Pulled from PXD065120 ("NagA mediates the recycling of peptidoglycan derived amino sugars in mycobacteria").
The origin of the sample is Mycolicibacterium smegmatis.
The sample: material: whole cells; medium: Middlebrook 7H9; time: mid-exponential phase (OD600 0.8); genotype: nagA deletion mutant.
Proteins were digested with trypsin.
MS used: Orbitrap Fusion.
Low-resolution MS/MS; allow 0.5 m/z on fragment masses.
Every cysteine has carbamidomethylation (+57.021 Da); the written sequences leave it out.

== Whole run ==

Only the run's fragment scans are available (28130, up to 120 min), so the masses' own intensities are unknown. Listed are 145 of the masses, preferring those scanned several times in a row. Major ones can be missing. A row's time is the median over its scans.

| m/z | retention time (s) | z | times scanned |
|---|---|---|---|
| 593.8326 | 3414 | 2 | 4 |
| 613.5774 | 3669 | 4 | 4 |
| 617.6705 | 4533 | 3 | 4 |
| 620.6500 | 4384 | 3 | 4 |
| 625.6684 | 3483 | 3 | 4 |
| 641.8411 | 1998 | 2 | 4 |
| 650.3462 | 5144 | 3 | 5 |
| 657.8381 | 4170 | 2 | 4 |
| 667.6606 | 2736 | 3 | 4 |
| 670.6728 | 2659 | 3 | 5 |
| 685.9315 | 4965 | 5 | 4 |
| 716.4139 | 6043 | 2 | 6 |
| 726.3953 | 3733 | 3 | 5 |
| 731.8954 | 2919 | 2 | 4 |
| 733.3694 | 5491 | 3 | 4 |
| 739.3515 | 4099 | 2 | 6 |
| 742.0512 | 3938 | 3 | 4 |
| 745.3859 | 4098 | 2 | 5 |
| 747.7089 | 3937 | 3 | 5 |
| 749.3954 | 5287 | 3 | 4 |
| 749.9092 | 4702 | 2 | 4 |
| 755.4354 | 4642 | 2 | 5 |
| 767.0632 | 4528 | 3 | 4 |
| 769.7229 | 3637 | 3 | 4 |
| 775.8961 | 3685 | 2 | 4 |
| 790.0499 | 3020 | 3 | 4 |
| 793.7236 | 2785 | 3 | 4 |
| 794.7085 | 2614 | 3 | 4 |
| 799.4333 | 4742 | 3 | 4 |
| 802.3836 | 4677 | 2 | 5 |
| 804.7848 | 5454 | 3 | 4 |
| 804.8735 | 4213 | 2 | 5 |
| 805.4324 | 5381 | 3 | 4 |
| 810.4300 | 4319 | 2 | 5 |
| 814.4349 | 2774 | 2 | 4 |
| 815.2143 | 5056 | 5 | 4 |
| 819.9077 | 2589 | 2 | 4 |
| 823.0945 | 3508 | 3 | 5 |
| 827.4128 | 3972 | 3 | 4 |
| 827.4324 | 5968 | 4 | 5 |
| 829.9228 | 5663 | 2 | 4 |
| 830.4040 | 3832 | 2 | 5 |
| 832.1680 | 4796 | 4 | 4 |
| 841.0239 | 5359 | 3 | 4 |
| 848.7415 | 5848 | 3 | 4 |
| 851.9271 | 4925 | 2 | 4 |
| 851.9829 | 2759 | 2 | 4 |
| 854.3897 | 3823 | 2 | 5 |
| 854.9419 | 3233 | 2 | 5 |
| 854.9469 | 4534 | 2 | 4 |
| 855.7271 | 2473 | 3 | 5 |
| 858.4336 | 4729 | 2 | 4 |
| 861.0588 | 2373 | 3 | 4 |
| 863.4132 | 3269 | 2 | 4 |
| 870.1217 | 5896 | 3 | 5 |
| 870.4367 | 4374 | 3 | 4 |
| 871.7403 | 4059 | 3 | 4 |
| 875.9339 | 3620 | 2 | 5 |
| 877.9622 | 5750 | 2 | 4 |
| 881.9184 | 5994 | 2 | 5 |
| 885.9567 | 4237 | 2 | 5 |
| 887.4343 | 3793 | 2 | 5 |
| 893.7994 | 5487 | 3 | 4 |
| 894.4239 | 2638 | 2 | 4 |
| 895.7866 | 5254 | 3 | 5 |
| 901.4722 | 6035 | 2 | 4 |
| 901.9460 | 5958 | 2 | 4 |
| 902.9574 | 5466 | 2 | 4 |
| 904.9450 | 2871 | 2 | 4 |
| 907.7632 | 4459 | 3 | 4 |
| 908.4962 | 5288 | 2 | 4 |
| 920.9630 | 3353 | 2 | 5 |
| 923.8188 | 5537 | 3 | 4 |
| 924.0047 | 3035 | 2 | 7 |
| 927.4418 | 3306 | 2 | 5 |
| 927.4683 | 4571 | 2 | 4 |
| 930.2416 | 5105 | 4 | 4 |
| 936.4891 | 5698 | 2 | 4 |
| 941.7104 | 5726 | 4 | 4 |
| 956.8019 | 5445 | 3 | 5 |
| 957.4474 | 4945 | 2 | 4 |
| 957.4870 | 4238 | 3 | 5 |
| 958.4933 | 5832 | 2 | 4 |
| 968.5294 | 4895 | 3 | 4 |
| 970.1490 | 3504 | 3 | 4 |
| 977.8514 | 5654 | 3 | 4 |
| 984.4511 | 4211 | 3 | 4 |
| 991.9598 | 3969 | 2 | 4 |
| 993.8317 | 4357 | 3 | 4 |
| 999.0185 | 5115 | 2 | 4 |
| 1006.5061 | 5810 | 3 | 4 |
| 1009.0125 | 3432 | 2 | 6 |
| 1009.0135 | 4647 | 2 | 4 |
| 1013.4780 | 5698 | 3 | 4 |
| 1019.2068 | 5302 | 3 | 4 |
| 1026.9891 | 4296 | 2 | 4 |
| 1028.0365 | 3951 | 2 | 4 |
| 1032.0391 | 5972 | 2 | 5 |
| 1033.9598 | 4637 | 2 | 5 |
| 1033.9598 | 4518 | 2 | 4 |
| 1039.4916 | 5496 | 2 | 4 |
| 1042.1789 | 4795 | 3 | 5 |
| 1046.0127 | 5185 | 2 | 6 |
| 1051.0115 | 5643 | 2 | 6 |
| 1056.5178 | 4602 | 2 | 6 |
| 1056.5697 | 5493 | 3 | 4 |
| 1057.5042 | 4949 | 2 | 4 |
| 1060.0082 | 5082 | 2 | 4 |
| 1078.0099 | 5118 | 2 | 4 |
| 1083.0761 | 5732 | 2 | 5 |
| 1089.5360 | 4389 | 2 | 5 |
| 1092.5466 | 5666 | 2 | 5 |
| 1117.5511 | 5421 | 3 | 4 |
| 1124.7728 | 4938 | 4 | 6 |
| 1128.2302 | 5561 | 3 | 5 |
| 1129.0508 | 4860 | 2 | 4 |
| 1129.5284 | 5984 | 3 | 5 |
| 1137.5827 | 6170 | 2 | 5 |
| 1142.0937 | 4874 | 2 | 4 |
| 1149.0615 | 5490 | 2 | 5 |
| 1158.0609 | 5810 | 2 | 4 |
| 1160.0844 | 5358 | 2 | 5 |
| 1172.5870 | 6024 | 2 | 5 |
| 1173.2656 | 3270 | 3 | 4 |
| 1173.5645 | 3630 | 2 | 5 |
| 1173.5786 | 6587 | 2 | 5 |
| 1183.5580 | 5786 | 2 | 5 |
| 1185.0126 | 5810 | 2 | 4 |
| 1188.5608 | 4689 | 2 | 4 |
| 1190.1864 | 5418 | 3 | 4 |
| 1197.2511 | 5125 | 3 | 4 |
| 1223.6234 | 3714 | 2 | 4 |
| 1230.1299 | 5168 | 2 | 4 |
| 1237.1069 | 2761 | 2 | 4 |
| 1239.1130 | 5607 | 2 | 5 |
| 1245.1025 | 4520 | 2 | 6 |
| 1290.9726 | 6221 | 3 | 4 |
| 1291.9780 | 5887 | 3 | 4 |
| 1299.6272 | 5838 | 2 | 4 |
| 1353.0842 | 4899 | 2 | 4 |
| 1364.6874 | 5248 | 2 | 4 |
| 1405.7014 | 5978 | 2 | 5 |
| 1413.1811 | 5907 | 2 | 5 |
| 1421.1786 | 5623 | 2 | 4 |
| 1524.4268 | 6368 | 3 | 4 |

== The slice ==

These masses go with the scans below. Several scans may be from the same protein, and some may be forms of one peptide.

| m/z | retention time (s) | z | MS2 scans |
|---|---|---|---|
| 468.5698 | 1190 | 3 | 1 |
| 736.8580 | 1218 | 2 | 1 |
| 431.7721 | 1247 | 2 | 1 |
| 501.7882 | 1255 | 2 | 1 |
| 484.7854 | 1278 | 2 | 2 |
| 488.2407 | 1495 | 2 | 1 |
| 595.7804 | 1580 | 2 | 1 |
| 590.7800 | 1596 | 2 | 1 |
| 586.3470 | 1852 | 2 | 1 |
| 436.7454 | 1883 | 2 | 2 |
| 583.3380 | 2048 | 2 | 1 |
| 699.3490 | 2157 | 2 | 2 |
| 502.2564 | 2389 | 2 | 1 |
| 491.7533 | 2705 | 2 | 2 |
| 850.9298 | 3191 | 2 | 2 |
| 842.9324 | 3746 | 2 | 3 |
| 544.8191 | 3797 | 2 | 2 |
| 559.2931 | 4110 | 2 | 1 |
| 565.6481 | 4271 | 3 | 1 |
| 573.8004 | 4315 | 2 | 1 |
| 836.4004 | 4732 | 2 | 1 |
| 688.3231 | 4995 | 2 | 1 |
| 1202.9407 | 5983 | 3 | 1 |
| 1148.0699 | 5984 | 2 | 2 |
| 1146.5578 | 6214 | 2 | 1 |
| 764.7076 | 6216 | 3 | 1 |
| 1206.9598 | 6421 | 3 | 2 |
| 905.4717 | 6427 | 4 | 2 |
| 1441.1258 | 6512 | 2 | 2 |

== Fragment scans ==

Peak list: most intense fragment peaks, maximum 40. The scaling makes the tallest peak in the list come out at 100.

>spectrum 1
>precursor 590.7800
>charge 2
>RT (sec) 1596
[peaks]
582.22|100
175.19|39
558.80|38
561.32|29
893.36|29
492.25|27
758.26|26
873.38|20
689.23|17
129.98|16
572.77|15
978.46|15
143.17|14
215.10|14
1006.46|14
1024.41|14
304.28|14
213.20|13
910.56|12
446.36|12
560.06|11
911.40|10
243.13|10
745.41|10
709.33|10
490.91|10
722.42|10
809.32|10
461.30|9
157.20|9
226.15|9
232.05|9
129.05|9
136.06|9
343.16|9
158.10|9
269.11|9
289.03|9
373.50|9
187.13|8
Top hit: RNCEEFGIR
Reliability: 0.99
Other candidates: none
From: 3-isopropylmalate dehydratase large subunit (leuC, A0QUY9)
Peak annotations: [(175.19, "y1"), (492.25, "y4"), (1024.41, "y8"), (560.06, "b4"), (689.23, "b5"), (893.36, "b7"), (1006.46, "b8"), (129.05, "a1"), (243.13, "a2"), (978.46, "a8"), (582.22, "precursor-H2O++")]

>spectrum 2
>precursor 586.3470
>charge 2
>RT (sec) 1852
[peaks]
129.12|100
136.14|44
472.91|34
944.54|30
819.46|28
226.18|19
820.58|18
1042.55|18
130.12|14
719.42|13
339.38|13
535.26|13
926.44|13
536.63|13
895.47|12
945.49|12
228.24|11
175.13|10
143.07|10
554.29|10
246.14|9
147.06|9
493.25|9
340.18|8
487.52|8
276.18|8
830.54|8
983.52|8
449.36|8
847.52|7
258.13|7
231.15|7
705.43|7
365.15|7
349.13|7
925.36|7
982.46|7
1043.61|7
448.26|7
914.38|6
Top hit: VKPQILQMSK
Reliability: 0.99
Other candidates: none
From: Alpha-1,4-glucan:maltose-1-phosphate maltosyltransferase (glgE, Q9RP48)
Peak annotations: [(147.06, "y1"), (365.15, "y3"), (493.25, "y4"), (719.42, "y6"), (847.52, "y7"), (944.54, "y8"), (472.91, "y8++"), (228.24, "b2"), (129.12, "y1-H2O"), (830.54, "y7-NH3"), (926.44, "y8-H2O"), (945.49, "y8 isotope")]

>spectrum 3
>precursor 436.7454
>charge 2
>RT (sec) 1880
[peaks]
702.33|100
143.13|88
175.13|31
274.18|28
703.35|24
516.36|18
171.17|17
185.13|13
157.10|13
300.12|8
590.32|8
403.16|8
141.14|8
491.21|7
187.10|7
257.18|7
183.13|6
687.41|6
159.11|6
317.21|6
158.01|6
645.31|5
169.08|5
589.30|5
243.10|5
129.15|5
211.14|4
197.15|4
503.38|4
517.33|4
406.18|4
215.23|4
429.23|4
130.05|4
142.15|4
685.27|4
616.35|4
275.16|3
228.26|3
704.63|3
Top hit: AVGELEVR
Reliability: 0.99
Other candidates: none
From: Long-chain-fatty-acid--CoA ligase FadD13 (fadD14, I7FJU1)
Peak annotations: [(175.13, "y1"), (274.18, "y2"), (403.16, "y3"), (516.36, "y4"), (645.31, "y5"), (702.33, "y6"), (171.17, "b2"), (228.26, "b3"), (157.10, "y1-H2O"), (257.18, "y2-NH3"), (685.27, "y6-NH3"), (143.13, "a2"), (517.33, "y4 isotope"), (703.35, "y6 isotope")]

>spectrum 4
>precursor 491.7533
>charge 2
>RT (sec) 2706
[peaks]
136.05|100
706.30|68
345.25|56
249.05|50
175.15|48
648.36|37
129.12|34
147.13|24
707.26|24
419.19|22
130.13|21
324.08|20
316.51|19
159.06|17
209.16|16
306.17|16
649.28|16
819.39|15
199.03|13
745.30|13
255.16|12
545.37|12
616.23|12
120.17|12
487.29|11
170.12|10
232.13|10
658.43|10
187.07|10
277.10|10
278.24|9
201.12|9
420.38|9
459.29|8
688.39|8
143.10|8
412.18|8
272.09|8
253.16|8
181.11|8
Top hit: YLGTEFPR
Reliability: 0.99
Other candidates: none
From: Alpha-1,4-glucan:maltose-1-phosphate maltosyltransferase (glgE, Q9RP48)
Peak annotations: [(175.15, "y1"), (272.09, "y2"), (419.19, "y3"), (649.28, "y5"), (706.30, "y6"), (819.39, "y7"), (277.10, "b2"), (255.16, "y2-NH3"), (249.05, "a2"), (306.17, "a3"), (120.17, "F immonium"), (707.26, "y6 isotope")]

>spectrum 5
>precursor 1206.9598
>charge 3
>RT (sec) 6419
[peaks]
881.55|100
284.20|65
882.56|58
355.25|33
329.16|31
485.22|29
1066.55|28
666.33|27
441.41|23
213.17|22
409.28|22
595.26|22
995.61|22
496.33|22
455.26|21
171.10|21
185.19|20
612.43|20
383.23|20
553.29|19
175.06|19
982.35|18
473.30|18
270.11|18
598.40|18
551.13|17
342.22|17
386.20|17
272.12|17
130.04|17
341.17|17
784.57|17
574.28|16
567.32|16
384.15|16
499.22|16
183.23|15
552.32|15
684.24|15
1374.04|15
Top hit: IGLVNDVYDDAEASLAAAHATAAEIAANPPLTVAGVK
Reliability: 0.90
Other candidates: none
From: Delta3,5-delta2,4-dienoyl-CoA isomerase (MSMEG_6353, A0R5Y0)
Peak annotations: [(473.30, "y5"), (574.28, "y6"), (784.57, "y8"), (881.55, "y9"), (441.41, "y9++"), (995.61, "y10"), (1066.55, "y11"), (171.10, "b2"), (284.20, "b3"), (383.23, "b4"), (612.43, "b6"), (130.04, "y1-NH3"), (455.26, "y5-H2O"), (595.26, "b6-NH3"), (355.25, "a4"), (882.56, "y9 isotope")]

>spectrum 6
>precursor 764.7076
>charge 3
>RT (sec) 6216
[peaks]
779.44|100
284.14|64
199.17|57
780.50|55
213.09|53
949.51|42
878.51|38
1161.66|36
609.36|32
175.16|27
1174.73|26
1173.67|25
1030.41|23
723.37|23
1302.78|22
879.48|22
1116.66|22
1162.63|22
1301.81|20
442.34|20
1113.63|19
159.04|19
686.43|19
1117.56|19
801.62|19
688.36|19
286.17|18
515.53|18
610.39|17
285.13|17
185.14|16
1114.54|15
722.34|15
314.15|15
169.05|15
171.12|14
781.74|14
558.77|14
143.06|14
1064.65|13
Top hit: TPDVFHGEFTPDAVGLWTFR
Reliability: 0.99
Other candidates: none
From: Alpha-1,4-glucan:maltose-1-phosphate maltosyltransferase (glgE, Q9RP48)
Peak annotations: [(175.16, "y1"), (609.36, "y4"), (722.34, "y5"), (779.44, "y6"), (878.51, "y7"), (949.51, "y8"), (1064.65, "y9"), (1161.66, "y10"), (199.17, "b2"), (314.15, "b3"), (442.34, "b8++"), (1030.41, "b9"), (171.12, "a2"), (286.17, "a3"), (159.04, "W immonium"), (610.39, "y4 isotope"), (780.50, "y6 isotope"), (879.48, "y7 isotope"), (1162.63, "y10 isotope")]

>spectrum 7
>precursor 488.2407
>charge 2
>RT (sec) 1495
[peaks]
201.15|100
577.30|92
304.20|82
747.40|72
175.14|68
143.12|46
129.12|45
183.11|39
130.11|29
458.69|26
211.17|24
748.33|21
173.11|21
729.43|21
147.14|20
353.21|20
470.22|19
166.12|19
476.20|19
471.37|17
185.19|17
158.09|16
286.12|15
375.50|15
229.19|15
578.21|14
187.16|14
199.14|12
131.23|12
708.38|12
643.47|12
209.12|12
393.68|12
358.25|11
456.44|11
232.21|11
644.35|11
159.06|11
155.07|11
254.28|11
Top hit: EVGITGDER
Reliability: 0.99
Other candidates: none
From: Long-chain-fatty-acid--CoA ligase FadD13 (fadD14, I7FJU1)
Peak annotations: [(175.14, "y1"), (304.20, "y2"), (476.20, "y4"), (577.30, "y5"), (747.40, "y7"), (229.19, "b2"), (286.12, "b3"), (158.09, "y1-NH3"), (211.17, "b2-H2O"), (201.15, "a2"), (578.21, "y5 isotope"), (748.33, "y7 isotope")]

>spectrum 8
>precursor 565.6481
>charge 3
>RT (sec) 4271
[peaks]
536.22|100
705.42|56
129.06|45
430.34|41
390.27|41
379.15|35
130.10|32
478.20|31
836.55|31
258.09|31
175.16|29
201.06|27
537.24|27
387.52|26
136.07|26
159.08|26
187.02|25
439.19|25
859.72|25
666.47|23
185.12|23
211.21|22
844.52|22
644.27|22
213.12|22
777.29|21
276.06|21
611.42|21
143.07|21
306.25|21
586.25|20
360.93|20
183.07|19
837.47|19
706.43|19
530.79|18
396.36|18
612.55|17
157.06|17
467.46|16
Top hit: AVAHVLNMPLIPYEK
Reliability: 0.99
Other candidates: none
From: Alpha-1,4-glucan:maltose-1-phosphate maltosyltransferase (glgE, Q9RP48)
Peak annotations: [(276.06, "y2"), (439.19, "y3"), (536.22, "y4"), (430.34, "y7++"), (379.15, "b4"), (478.20, "b5"), (705.42, "b7"), (836.55, "b8"), (467.46, "b9++"), (129.06, "y1-H2O"), (258.09, "y2-H2O"), (143.07, "a2"), (136.07, "Y immonium"), (537.24, "y4 isotope"), (706.43, "b7 isotope"), (837.47, "b8 isotope")]

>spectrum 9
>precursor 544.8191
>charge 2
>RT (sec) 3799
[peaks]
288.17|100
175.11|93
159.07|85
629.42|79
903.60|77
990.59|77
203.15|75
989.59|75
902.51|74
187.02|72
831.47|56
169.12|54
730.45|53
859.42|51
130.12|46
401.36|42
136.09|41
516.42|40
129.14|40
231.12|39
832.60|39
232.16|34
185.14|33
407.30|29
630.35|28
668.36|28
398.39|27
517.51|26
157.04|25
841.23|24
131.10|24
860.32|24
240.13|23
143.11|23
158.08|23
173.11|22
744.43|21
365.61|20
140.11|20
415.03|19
Top hit: VSATTLDLLR
Reliability: 0.99
Other candidates: none
From: ATP synthase subunit b-delta (atpFH, A0R203)
Peak annotations: [(175.11, "y1"), (288.17, "y2"), (401.36, "y3"), (516.42, "y4"), (629.42, "y5"), (730.45, "y6"), (365.61, "y6++"), (831.47, "y7"), (902.51, "y8"), (989.59, "y9"), (187.02, "b2"), (157.04, "y1-H2O"), (407.30, "y7-H2O++"), (169.12, "b2-H2O"), (240.13, "b3-H2O"), (159.07, "a2"), (630.35, "y5 isotope"), (832.60, "y7 isotope")]

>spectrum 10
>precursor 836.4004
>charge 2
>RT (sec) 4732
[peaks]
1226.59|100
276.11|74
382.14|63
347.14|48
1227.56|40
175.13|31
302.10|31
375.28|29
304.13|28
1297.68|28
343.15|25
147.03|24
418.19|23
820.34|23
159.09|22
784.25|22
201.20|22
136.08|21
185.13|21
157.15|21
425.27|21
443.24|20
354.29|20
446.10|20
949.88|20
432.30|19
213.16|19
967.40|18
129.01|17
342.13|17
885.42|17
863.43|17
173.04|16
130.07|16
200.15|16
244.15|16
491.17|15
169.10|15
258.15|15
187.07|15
Top hit: AGM(ox)VAPDETTFEFLK
Reliability: 0.99
Other candidates: none
From: 3-isopropylmalate dehydratase large subunit (leuC, A0QUY9)
Peak annotations: [(147.03, "y1"), (784.25, "y6"), (885.42, "y7"), (443.24, "y7++"), (1226.59, "y10"), (1297.68, "y11"), (129.01, "b2"), (276.11, "b3"), (375.28, "b4"), (446.10, "b5"), (258.15, "b3-H2O"), (347.14, "a4"), (418.19, "a5"), (1227.56, "y10 isotope")]

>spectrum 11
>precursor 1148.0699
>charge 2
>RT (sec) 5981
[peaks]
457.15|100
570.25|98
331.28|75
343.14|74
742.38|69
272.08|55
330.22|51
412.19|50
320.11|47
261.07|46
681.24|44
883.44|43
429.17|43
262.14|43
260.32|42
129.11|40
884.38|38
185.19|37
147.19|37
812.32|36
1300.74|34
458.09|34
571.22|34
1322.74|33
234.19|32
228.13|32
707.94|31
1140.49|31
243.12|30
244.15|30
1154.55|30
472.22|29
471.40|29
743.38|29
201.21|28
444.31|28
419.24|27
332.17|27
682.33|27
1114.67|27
Top hit: NFSYGLDLPAM(ox)GASLPALDAGAK
Reliability: 0.60
Other candidates: none
From: Delta3,5-delta2,4-dienoyl-CoA isomerase (MSMEG_6353, A0R5Y0), if the peptide is right
Peak annotations: [(147.19, "y1"), (742.38, "y8"), (129.11, "y1-H2O"), (201.21, "y2-NH3"), (444.31, "y5-NH3"), (331.28, "b3-H2O"), (234.19, "a2"), (743.38, "y8 isotope")]

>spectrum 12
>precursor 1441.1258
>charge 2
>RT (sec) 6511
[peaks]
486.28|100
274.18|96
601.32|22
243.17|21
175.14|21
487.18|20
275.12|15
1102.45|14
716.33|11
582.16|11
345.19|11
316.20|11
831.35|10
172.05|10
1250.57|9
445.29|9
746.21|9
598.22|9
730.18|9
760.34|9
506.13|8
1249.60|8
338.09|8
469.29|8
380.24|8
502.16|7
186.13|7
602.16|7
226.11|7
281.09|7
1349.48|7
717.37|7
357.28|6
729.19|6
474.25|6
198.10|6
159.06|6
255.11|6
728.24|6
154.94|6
Top hit: GNAMGPAFWEEMPDVFGTLDDDPDVR
Reliability: 0.90
Other candidates: none
From: Delta3,5-delta2,4-dienoyl-CoA isomerase (MSMEG_6353, A0R5Y0)
Peak annotations: [(175.14, "y1"), (274.18, "y2"), (486.28, "y4"), (601.32, "y5"), (716.33, "y6"), (831.35, "y7"), (1102.45, "y10"), (1249.60, "y11"), (172.05, "b2"), (243.17, "b3"), (746.21, "b8"), (469.29, "y4-NH3"), (154.94, "b2-NH3"), (226.11, "b3-NH3"), (357.28, "b4-NH3"), (582.16, "b7-NH3"), (728.24, "b8-H2O"), (729.19, "b8-NH3"), (159.06, "W immonium"), (487.18, "y4 isotope"), (602.16, "y5 isotope"), (717.37, "y6 isotope")]

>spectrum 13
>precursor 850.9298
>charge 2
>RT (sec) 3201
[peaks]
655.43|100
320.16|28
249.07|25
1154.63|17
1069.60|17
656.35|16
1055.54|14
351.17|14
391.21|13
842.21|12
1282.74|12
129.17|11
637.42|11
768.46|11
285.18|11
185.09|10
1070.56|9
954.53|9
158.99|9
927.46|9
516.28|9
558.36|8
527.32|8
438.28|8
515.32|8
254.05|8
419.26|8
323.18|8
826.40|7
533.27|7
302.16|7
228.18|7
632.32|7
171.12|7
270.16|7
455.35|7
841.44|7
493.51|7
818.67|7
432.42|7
Top hit: TM(ox)AVNVDGELPPGVSAK
Reliability: 0.99
Other candidates: none
From: 3-isopropylmalate dehydratase large subunit (leuC, A0QUY9)
Peak annotations: [(558.36, "y6"), (655.43, "y7"), (768.46, "y8"), (954.53, "y10"), (1069.60, "y11"), (1282.74, "y13"), (249.07, "b2"), (320.16, "b3"), (419.26, "b4"), (533.27, "b5"), (632.32, "b6"), (129.17, "y1-H2O"), (637.42, "y7-H2O"), (302.16, "b3-H2O"), (515.32, "b5-H2O"), (516.28, "b5-NH3"), (391.21, "a4"), (842.21, "precursor-H2O++"), (656.35, "y7 isotope"), (1070.56, "y11 isotope")]

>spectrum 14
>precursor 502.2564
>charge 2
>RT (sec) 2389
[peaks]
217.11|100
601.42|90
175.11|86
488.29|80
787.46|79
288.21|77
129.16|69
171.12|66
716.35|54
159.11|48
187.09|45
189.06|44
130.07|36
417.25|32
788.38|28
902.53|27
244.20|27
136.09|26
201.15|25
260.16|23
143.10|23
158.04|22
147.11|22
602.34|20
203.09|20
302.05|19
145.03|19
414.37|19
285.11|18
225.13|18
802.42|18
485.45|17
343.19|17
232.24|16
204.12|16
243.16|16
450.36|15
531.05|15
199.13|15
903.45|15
Top hit: TDADLAELR
Reliability: 0.99
Other candidates: none
From: GntR family transcriptional regulator (MSMEI_2725, I7FKA9)
Peak annotations: [(175.11, "y1"), (288.21, "y2"), (417.25, "y3"), (488.29, "y4"), (601.42, "y5"), (787.46, "y7"), (902.53, "y8"), (217.11, "b2"), (158.04, "y1-NH3"), (199.13, "b2-H2O"), (189.06, "a2"), (260.16, "a3"), (716.35, "y6 or b7"), (602.34, "y5 isotope"), (788.38, "y7 isotope"), (903.45, "y8 isotope")]

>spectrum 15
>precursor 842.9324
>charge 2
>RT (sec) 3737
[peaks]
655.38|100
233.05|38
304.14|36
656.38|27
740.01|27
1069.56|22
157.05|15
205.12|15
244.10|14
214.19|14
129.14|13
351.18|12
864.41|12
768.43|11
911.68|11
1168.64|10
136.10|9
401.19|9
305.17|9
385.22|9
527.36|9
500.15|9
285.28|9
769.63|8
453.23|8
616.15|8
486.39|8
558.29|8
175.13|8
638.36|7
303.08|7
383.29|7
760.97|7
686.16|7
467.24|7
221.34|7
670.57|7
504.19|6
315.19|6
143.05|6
Against scan 13, this peptide measures about 15.99 Da lighter. Recurring here: scan 13's y6, y7, y8 and y11. Shifted by that mass: that scan's b2 to 233.05, b3 to 304.14.
Top hit: TMAVNVDGELPPGVSAK
Reliability: 0.99
Other candidates: none
From: 3-isopropylmalate dehydratase large subunit (leuC, A0QUY9)
Peak annotations: [(305.17, "y3"), (558.29, "y6"), (655.38, "y7"), (768.43, "y8"), (1069.56, "y11"), (1168.64, "y12"), (233.05, "b2"), (304.14, "b3"), (129.14, "y1-H2O"), (638.36, "y7-NH3"), (385.22, "b4-H2O"), (500.15, "b5-NH3"), (205.12, "a2"), (656.38, "y7 isotope")]

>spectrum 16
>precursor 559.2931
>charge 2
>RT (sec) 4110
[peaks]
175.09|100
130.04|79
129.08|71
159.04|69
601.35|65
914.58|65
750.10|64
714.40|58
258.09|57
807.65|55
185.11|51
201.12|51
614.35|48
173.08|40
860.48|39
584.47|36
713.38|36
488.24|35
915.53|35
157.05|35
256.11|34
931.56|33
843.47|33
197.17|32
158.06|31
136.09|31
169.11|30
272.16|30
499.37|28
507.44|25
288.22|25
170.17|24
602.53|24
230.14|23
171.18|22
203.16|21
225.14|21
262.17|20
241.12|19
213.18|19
Top hit: WAFVDQVPR
Reliability: 0.99
Other candidates: none
From: Long-chain-fatty-acid--CoA ligase FadD13 (fadD14, I7FJU1)
Peak annotations: [(175.09, "y1"), (272.16, "y2"), (499.37, "y4"), (614.35, "y5"), (713.38, "y6"), (860.48, "y7"), (931.56, "y8"), (258.09, "b2"), (157.05, "y1-H2O"), (230.14, "a2")]

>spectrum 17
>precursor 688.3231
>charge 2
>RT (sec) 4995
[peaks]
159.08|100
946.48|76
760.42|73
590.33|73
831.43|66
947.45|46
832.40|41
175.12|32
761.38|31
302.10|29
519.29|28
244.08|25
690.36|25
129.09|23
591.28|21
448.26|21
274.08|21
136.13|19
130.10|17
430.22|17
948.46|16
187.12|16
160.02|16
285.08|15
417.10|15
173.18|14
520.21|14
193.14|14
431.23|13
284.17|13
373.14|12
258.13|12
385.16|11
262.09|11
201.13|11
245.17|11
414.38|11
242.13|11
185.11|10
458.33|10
Top hit: GADWDAAVAAWSR
Reliability: 0.99
Other candidates: none
From: 3-isopropylmalate dehydratase large subunit (leuC, A0QUY9)
Peak annotations: [(175.12, "y1"), (262.09, "y2"), (448.26, "y3"), (519.29, "y4"), (590.33, "y5"), (760.42, "y7"), (831.43, "y8"), (946.48, "y9"), (129.09, "b2"), (244.08, "b3"), (430.22, "b4"), (159.08, "W immonium"), (591.28, "y5 isotope"), (761.38, "y7 isotope"), (832.40, "y8 isotope"), (947.45, "y9 isotope")]

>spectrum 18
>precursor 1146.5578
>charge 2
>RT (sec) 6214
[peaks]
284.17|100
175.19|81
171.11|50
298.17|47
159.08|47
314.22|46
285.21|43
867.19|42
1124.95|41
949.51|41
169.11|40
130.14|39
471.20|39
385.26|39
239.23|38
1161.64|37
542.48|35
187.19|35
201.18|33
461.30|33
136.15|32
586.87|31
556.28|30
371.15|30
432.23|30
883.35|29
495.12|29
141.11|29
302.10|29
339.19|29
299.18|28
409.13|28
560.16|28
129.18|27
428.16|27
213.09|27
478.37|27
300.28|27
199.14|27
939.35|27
Same neutral mass as scan 6, at another charge and at about the same time. Recurring here: scan 6's b2, b3, y1, y8 and y10.
Top hit: TPDVFHGEFTPDAVGLWTFR
Reliability: 0.90
Other candidates: none
From: Alpha-1,4-glucan:maltose-1-phosphate maltosyltransferase (glgE, Q9RP48)
Peak annotations: [(175.19, "y1"), (949.51, "y8"), (1161.64, "y10"), (867.19, "y15++"), (199.14, "b2"), (314.22, "b3"), (560.16, "b5"), (883.35, "b8"), (171.11, "a2"), (385.26, "a4"), (159.08, "W immonium")]

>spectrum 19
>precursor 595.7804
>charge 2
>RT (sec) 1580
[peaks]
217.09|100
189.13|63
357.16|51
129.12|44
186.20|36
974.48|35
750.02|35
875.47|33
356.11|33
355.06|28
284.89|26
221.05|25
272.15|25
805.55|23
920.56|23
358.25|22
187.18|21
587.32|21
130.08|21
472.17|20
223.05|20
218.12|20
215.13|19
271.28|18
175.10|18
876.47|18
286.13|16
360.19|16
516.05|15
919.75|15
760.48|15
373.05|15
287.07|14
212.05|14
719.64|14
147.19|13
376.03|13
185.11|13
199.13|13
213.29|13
Top hit: SEVDADDVAAAK
Reliability: 0.99
Other candidates: none
From: Acyl-coenzyme A thioesterase THEM4 (MSMEG_3571, A0QY86)
Peak annotations: [(147.19, "y1"), (360.19, "y4"), (760.48, "y8"), (875.47, "y9"), (974.48, "y10"), (217.09, "b2"), (129.12, "y1-H2O"), (271.28, "y3-H2O"), (272.15, "y3-NH3"), (199.13, "b2-H2O"), (189.13, "a2"), (876.47, "y9 isotope")]

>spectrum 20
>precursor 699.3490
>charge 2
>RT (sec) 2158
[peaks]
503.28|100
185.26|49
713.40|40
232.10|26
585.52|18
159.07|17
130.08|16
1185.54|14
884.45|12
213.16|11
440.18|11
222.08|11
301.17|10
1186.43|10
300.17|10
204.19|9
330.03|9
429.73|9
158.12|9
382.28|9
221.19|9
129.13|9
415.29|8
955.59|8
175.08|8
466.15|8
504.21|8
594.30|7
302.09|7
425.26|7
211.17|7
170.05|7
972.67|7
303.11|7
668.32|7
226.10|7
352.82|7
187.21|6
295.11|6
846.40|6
Top hit: IVDDAGNPLPSDGK
Reliability: 0.90
Other candidates: none
From: Long-chain-fatty-acid--CoA ligase FadD13 (fadD14, I7FJU1)
Peak annotations: [(204.19, "y2"), (503.28, "y5"), (713.40, "y7"), (884.45, "y9"), (955.59, "y10"), (1185.54, "y12"), (213.16, "b2"), (129.13, "y1-H2O"), (130.08, "y1-NH3"), (187.21, "y2-NH3"), (301.17, "y3-H2O"), (425.26, "b4-H2O"), (668.32, "b7-NH3"), (185.26, "a2"), (300.17, "a3"), (415.29, "a4"), (504.21, "y5 isotope"), (1186.43, "y12 isotope")]

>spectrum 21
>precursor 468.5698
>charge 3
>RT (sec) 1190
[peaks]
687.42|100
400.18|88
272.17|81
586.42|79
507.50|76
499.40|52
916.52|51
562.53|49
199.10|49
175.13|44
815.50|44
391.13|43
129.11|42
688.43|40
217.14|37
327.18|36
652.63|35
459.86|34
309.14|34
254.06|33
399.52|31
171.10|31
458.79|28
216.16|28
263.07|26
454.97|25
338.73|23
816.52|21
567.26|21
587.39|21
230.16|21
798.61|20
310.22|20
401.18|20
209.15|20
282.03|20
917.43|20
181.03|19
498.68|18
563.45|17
Top hit: M(ox)DQPTQTSVKPR
Reliability: 0.99
Other candidates: none
From: 3-isopropylmalate dehydratase large subunit (leuC, A0QUY9)
Peak annotations: [(175.13, "y1"), (272.17, "y2"), (400.18, "y3"), (499.40, "y4"), (586.42, "y5"), (687.42, "y6"), (230.16, "y6+++"), (815.50, "y7"), (916.52, "y8"), (458.79, "y8++"), (507.50, "y9++"), (338.73, "y9+++"), (263.07, "b2"), (391.13, "b3"), (567.26, "b10++"), (401.18, "y3 isotope"), (587.39, "y5 isotope"), (688.43, "y6 isotope"), (816.52, "y7 isotope"), (917.43, "y8 isotope")]

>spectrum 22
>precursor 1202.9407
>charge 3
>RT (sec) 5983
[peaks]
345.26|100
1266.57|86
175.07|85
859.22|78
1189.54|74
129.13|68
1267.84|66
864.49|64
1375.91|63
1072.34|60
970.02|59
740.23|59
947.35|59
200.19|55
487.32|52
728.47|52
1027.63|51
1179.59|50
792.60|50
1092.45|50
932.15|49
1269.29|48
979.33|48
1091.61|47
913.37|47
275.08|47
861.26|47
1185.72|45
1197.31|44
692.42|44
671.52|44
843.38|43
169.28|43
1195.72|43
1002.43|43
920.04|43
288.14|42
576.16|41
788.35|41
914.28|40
Top hit: GEGEGTAKEPDLIYIDLHLVHEVTSPQAFDGLR
Reliability: 0.60
Other candidates: none
From: 3-isopropylmalate dehydratase large subunit (leuC, A0QUY9), if the peptide is right
Peak annotations: [(175.07, "y1"), (288.14, "y2"), (345.26, "y3"), (1091.61, "y10"), (859.22, "b9"), (970.02, "b18++"), (1197.31, "precursor-H2O+++")]

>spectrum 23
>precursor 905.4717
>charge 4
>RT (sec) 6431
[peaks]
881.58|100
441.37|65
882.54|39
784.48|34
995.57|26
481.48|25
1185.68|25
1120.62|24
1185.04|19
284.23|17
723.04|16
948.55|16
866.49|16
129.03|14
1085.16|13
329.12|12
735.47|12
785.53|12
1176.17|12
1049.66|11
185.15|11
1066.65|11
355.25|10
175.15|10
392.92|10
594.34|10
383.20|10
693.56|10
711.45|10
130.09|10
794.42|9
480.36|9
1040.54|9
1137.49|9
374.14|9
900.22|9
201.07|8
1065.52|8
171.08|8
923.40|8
Same neutral mass as scan 5, in a different charge state and at about the same time. The peaks in common include that scan's b2, b3, b4, y8, y9, y9++, y10 and y11.
Top hit: IGLVNDVYDDAEASLAAAHATAAEIAANPPLTVAGVK
Reliability: 0.90
Other candidates: none
From: Delta3,5-delta2,4-dienoyl-CoA isomerase (MSMEG_6353, A0R5Y0)
Peak annotations: [(374.14, "y4"), (784.48, "y8"), (392.92, "y8++"), (881.58, "y9"), (441.37, "y9++"), (995.57, "y10"), (1066.65, "y11"), (171.08, "b2"), (284.23, "b3"), (383.20, "b4"), (711.45, "b7"), (1085.16, "b22++"), (1185.04, "b24++"), (129.03, "y1-H2O"), (480.36, "b5-NH3"), (594.34, "b6-H2O"), (1040.54, "b21-H2O++"), (1176.17, "b24-H2O++"), (355.25, "a4"), (1049.66, "b21++ or y11-NH3"), (1120.62, "b23++ or y12-NH3"), (785.53, "y8 isotope"), (882.54, "y9 isotope")]

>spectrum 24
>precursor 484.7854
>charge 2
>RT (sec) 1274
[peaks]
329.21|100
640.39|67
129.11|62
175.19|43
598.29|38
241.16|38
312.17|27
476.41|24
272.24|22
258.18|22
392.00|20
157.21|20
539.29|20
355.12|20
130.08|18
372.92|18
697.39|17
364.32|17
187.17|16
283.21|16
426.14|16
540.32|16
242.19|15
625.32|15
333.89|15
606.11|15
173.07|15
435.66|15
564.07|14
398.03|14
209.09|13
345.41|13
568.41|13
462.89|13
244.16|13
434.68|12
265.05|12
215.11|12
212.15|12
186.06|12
Top hit: VGDRLVPGR
Reliability: 0.98
Other candidates: none
From: Rifampin ADP-ribosyl transferase (MSMEI_1186, I7FXR4)
Peak annotations: [(175.19, "y1"), (329.21, "y3"), (697.39, "y6"), (157.21, "b2"), (272.24, "b3"), (640.39, "b6"), (129.11, "a2"), (244.16, "a3")]

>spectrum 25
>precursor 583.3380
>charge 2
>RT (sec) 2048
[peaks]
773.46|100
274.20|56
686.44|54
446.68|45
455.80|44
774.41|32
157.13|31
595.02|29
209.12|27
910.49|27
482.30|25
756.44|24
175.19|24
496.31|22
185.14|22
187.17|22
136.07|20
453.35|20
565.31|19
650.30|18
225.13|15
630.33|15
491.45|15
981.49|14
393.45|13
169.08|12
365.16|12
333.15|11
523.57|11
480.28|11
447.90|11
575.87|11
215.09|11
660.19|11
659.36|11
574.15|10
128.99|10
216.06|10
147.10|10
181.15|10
Top hit: ALAHSGILEVR
Reliability: 0.99
Other candidates: none
From: GntR family transcriptional regulator (MSMEI_2725, I7FKA9)
Peak annotations: [(175.19, "y1"), (274.20, "y2"), (686.44, "y6"), (773.46, "y7"), (910.49, "y8"), (455.80, "y8++"), (981.49, "y9"), (491.45, "y9++"), (185.14, "b2"), (480.28, "b5"), (650.30, "b7"), (496.31, "b10++"), (756.44, "y7-NH3"), (365.16, "a4"), (157.13, "a2 or y1-H2O"), (446.68, "b9++ or y8-H2O++"), (574.15, "precursor-H2O++"), (774.41, "y7 isotope")]

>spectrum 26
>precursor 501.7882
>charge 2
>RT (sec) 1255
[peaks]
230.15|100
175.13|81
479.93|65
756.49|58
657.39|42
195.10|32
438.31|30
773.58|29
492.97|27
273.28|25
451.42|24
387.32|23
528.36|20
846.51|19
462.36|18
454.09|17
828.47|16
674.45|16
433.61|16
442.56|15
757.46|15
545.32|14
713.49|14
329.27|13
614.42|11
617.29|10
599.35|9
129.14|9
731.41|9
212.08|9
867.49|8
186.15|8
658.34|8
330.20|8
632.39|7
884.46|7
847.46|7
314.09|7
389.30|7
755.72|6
Top hit: TQVETLRR
Reliability: 0.99
Other candidates: none
From: 3-isopropylmalate dehydratase large subunit (leuC, A0QUY9)
Peak annotations: [(175.13, "y1"), (545.32, "y4"), (273.28, "y4++"), (674.45, "y5"), (773.58, "y6"), (387.32, "y6++"), (451.42, "y7++"), (230.15, "b2"), (329.27, "b3"), (828.47, "b7"), (314.09, "y2-NH3"), (528.36, "y4-NH3"), (657.39, "y5-NH3"), (756.49, "y6-NH3"), (884.46, "y7-NH3"), (212.08, "b2-H2O"), (492.97, "precursor-H2O++"), (658.34, "y5-NH3 isotope"), (757.46, "y6-NH3 isotope")]

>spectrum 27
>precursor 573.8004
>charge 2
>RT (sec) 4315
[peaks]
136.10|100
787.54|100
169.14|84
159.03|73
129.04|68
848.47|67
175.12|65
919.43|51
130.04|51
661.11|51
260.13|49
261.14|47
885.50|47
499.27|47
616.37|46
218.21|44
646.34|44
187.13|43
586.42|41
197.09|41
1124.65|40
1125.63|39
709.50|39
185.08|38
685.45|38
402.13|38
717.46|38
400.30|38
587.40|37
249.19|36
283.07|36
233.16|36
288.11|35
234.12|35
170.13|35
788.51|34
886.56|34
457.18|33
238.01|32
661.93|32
Top hit: GGIDSALMGLGR
Reliability: 0.90
Other candidates: none
From: Pre-mycofactocin synthase (mftD, A0QSB9)
Peak annotations: [(175.12, "y1"), (402.13, "y4"), (646.34, "y6"), (717.46, "y7"), (919.43, "y9")]

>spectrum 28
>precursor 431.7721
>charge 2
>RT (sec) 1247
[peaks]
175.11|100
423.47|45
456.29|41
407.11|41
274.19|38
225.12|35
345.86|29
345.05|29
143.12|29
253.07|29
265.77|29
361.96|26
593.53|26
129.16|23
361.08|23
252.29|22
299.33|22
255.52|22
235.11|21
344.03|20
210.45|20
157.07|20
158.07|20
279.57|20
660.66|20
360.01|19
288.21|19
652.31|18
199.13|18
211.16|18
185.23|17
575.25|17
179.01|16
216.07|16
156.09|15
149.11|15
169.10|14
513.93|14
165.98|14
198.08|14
Top hit: RLHPALR
Reliability: 0.98
Other candidates: none
From: Alpha-1,4-glucan:maltose-1-phosphate maltosyltransferase (glgE, Q9RP48)
Peak annotations: [(175.11, "y1"), (288.21, "y2"), (456.29, "y4"), (593.53, "y5"), (407.11, "b3"), (575.25, "b5"), (157.07, "y1-H2O"), (252.29, "b2-H2O"), (253.07, "b2-NH3"), (129.16, "a1")]

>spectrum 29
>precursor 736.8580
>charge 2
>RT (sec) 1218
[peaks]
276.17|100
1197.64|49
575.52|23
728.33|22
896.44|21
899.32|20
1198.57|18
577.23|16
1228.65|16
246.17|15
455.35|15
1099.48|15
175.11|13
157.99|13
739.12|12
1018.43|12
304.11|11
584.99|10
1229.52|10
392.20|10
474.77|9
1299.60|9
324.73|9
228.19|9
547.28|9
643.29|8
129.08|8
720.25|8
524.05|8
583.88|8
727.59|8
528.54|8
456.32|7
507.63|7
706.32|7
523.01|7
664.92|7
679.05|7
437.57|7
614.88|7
Top hit: SGPGRPAGTDSVDTR
Reliability: 0.90
Other candidates: none
From: Transcriptional regulatory protein (Possibly TetR-family) (MSMEI_1528, I7G4A8)
Peak annotations: [(175.11, "y1"), (276.17, "y2"), (577.23, "y5"), (1018.43, "y10"), (664.92, "y13++"), (455.35, "b5"), (896.44, "b10"), (1197.64, "b13"), (157.99, "y1-NH3"), (1198.57, "b13 isotope")]

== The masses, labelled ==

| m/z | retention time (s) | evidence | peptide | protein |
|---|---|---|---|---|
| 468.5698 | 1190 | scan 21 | M(ox)DQPTQTSVKPR | leuC |
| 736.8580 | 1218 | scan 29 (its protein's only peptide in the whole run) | SGPGRPAGTDSVDTR | Transcriptional regulatory protein (Possibly TetR-family) (I7G4A8) (rests on one peptide) |
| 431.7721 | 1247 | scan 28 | RLHPALR | glgE |
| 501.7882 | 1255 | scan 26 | TQVETLRR | leuC |
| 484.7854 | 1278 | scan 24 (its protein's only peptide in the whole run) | VGDRLVPGR | Rifampin ADP-ribosyl transferase (I7FXR4) (rests on one peptide) |
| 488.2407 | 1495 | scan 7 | EVGITGDER | fadD14 |
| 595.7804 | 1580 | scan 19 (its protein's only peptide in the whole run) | SEVDADDVAAAK | Acyl-coenzyme A thioesterase THEM4 (A0QY86) (rests on one peptide) |
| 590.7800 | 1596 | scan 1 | RNCEEFGIR | leuC |
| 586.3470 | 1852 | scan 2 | VKPQILQMSK | glgE |
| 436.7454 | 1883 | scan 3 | AVGELEVR | fadD14 |
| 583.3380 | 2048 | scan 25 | ALAHSGILEVR | GntR family transcriptional regulator (I7FKA9) |
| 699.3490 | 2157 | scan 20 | IVDDAGNPLPSDGK | fadD14 |
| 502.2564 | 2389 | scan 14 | TDADLAELR | GntR family transcriptional regulator (I7FKA9) |
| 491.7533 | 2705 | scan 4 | YLGTEFPR | glgE |
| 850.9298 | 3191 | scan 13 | TM(ox)AVNVDGELPPGVSAK | leuC |
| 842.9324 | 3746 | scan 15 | TMAVNVDGELPPGVSAK | leuC |
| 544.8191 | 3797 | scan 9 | VSATTLDLLR | atpFH |
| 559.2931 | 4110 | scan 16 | WAFVDQVPR | fadD14 |
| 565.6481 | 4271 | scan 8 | AVAHVLNMPLIPYEK | glgE |
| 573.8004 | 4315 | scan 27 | GGIDSALMGLGR | mftD |
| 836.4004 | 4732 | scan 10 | AGM(ox)VAPDETTFEFLK | leuC |
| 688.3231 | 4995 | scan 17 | GADWDAAVAAWSR | leuC |
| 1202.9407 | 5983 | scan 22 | GEGEGTAKEPDLIYIDLHLVHEVTSPQAFDGLR (uncertain) | leuC, if the peptide is right |
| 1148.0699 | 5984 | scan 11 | NFSYGLDLPAM(ox)GASLPALDAGAK (uncertain) | Delta3,5-delta2,4-dienoyl-CoA isomerase (A0R5Y0), if the peptide is right |
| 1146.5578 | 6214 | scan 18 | TPDVFHGEFTPDAVGLWTFR | glgE |
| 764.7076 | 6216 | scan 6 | TPDVFHGEFTPDAVGLWTFR | glgE |
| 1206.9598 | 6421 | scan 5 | IGLVNDVYDDAEASLAAAHATAAEIAANPPLTVAGVK | Delta3,5-delta2,4-dienoyl-CoA isomerase (A0R5Y0) |
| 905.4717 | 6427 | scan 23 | IGLVNDVYDDAEASLAAAHATAAEIAANPPLTVAGVK | Delta3,5-delta2,4-dienoyl-CoA isomerase (A0R5Y0) |
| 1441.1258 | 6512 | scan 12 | GNAMGPAFWEEMPDVFGTLDDDPDVR | Delta3,5-delta2,4-dienoyl-CoA isomerase (A0R5Y0) |

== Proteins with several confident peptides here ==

- Scans 1, 10, 13, 15, 17, 21 and 26: 6 peptides of 3-isopropylmalate dehydratase large subunit (leuC, A0QUY9). These scans cover residues 1-12, 95-110, 179-195, 244-258 and 266-278 of its 484 residues. Scan 22 may belong here too.
- Scans 2, 4, 6, 8, 18 and 28: 5 peptides of Alpha-1,4-glucan:maltose-1-phosphate maltosyltransferase (glgE, Q9RP48). These scans cover residues 56-63, 87-96, 99-118, 583-589 and 675-689 of its 697 residues.
- Scans 3, 7, 16 and 20: 4 peptides of Long-chain-fatty-acid--CoA ligase FadD13 (fadD14, I7FJU1). These scans cover residues 58-66, 369-390 and 509-517 of its 542 residues.
- Scans 5, 12 and 23: 2 peptides of Delta3,5-delta2,4-dienoyl-CoA isomerase (MSMEG_6353, A0R5Y0). These scans cover residues 27-52 and 186-222 of its 271 residues. Scan 11 may belong here too.
- Scans 14 and 25: 2 peptides of GntR family transcriptional regulator (MSMEI_2725, I7FKA9). These scans cover residues 57-67 and 115-123 of its 220 residues.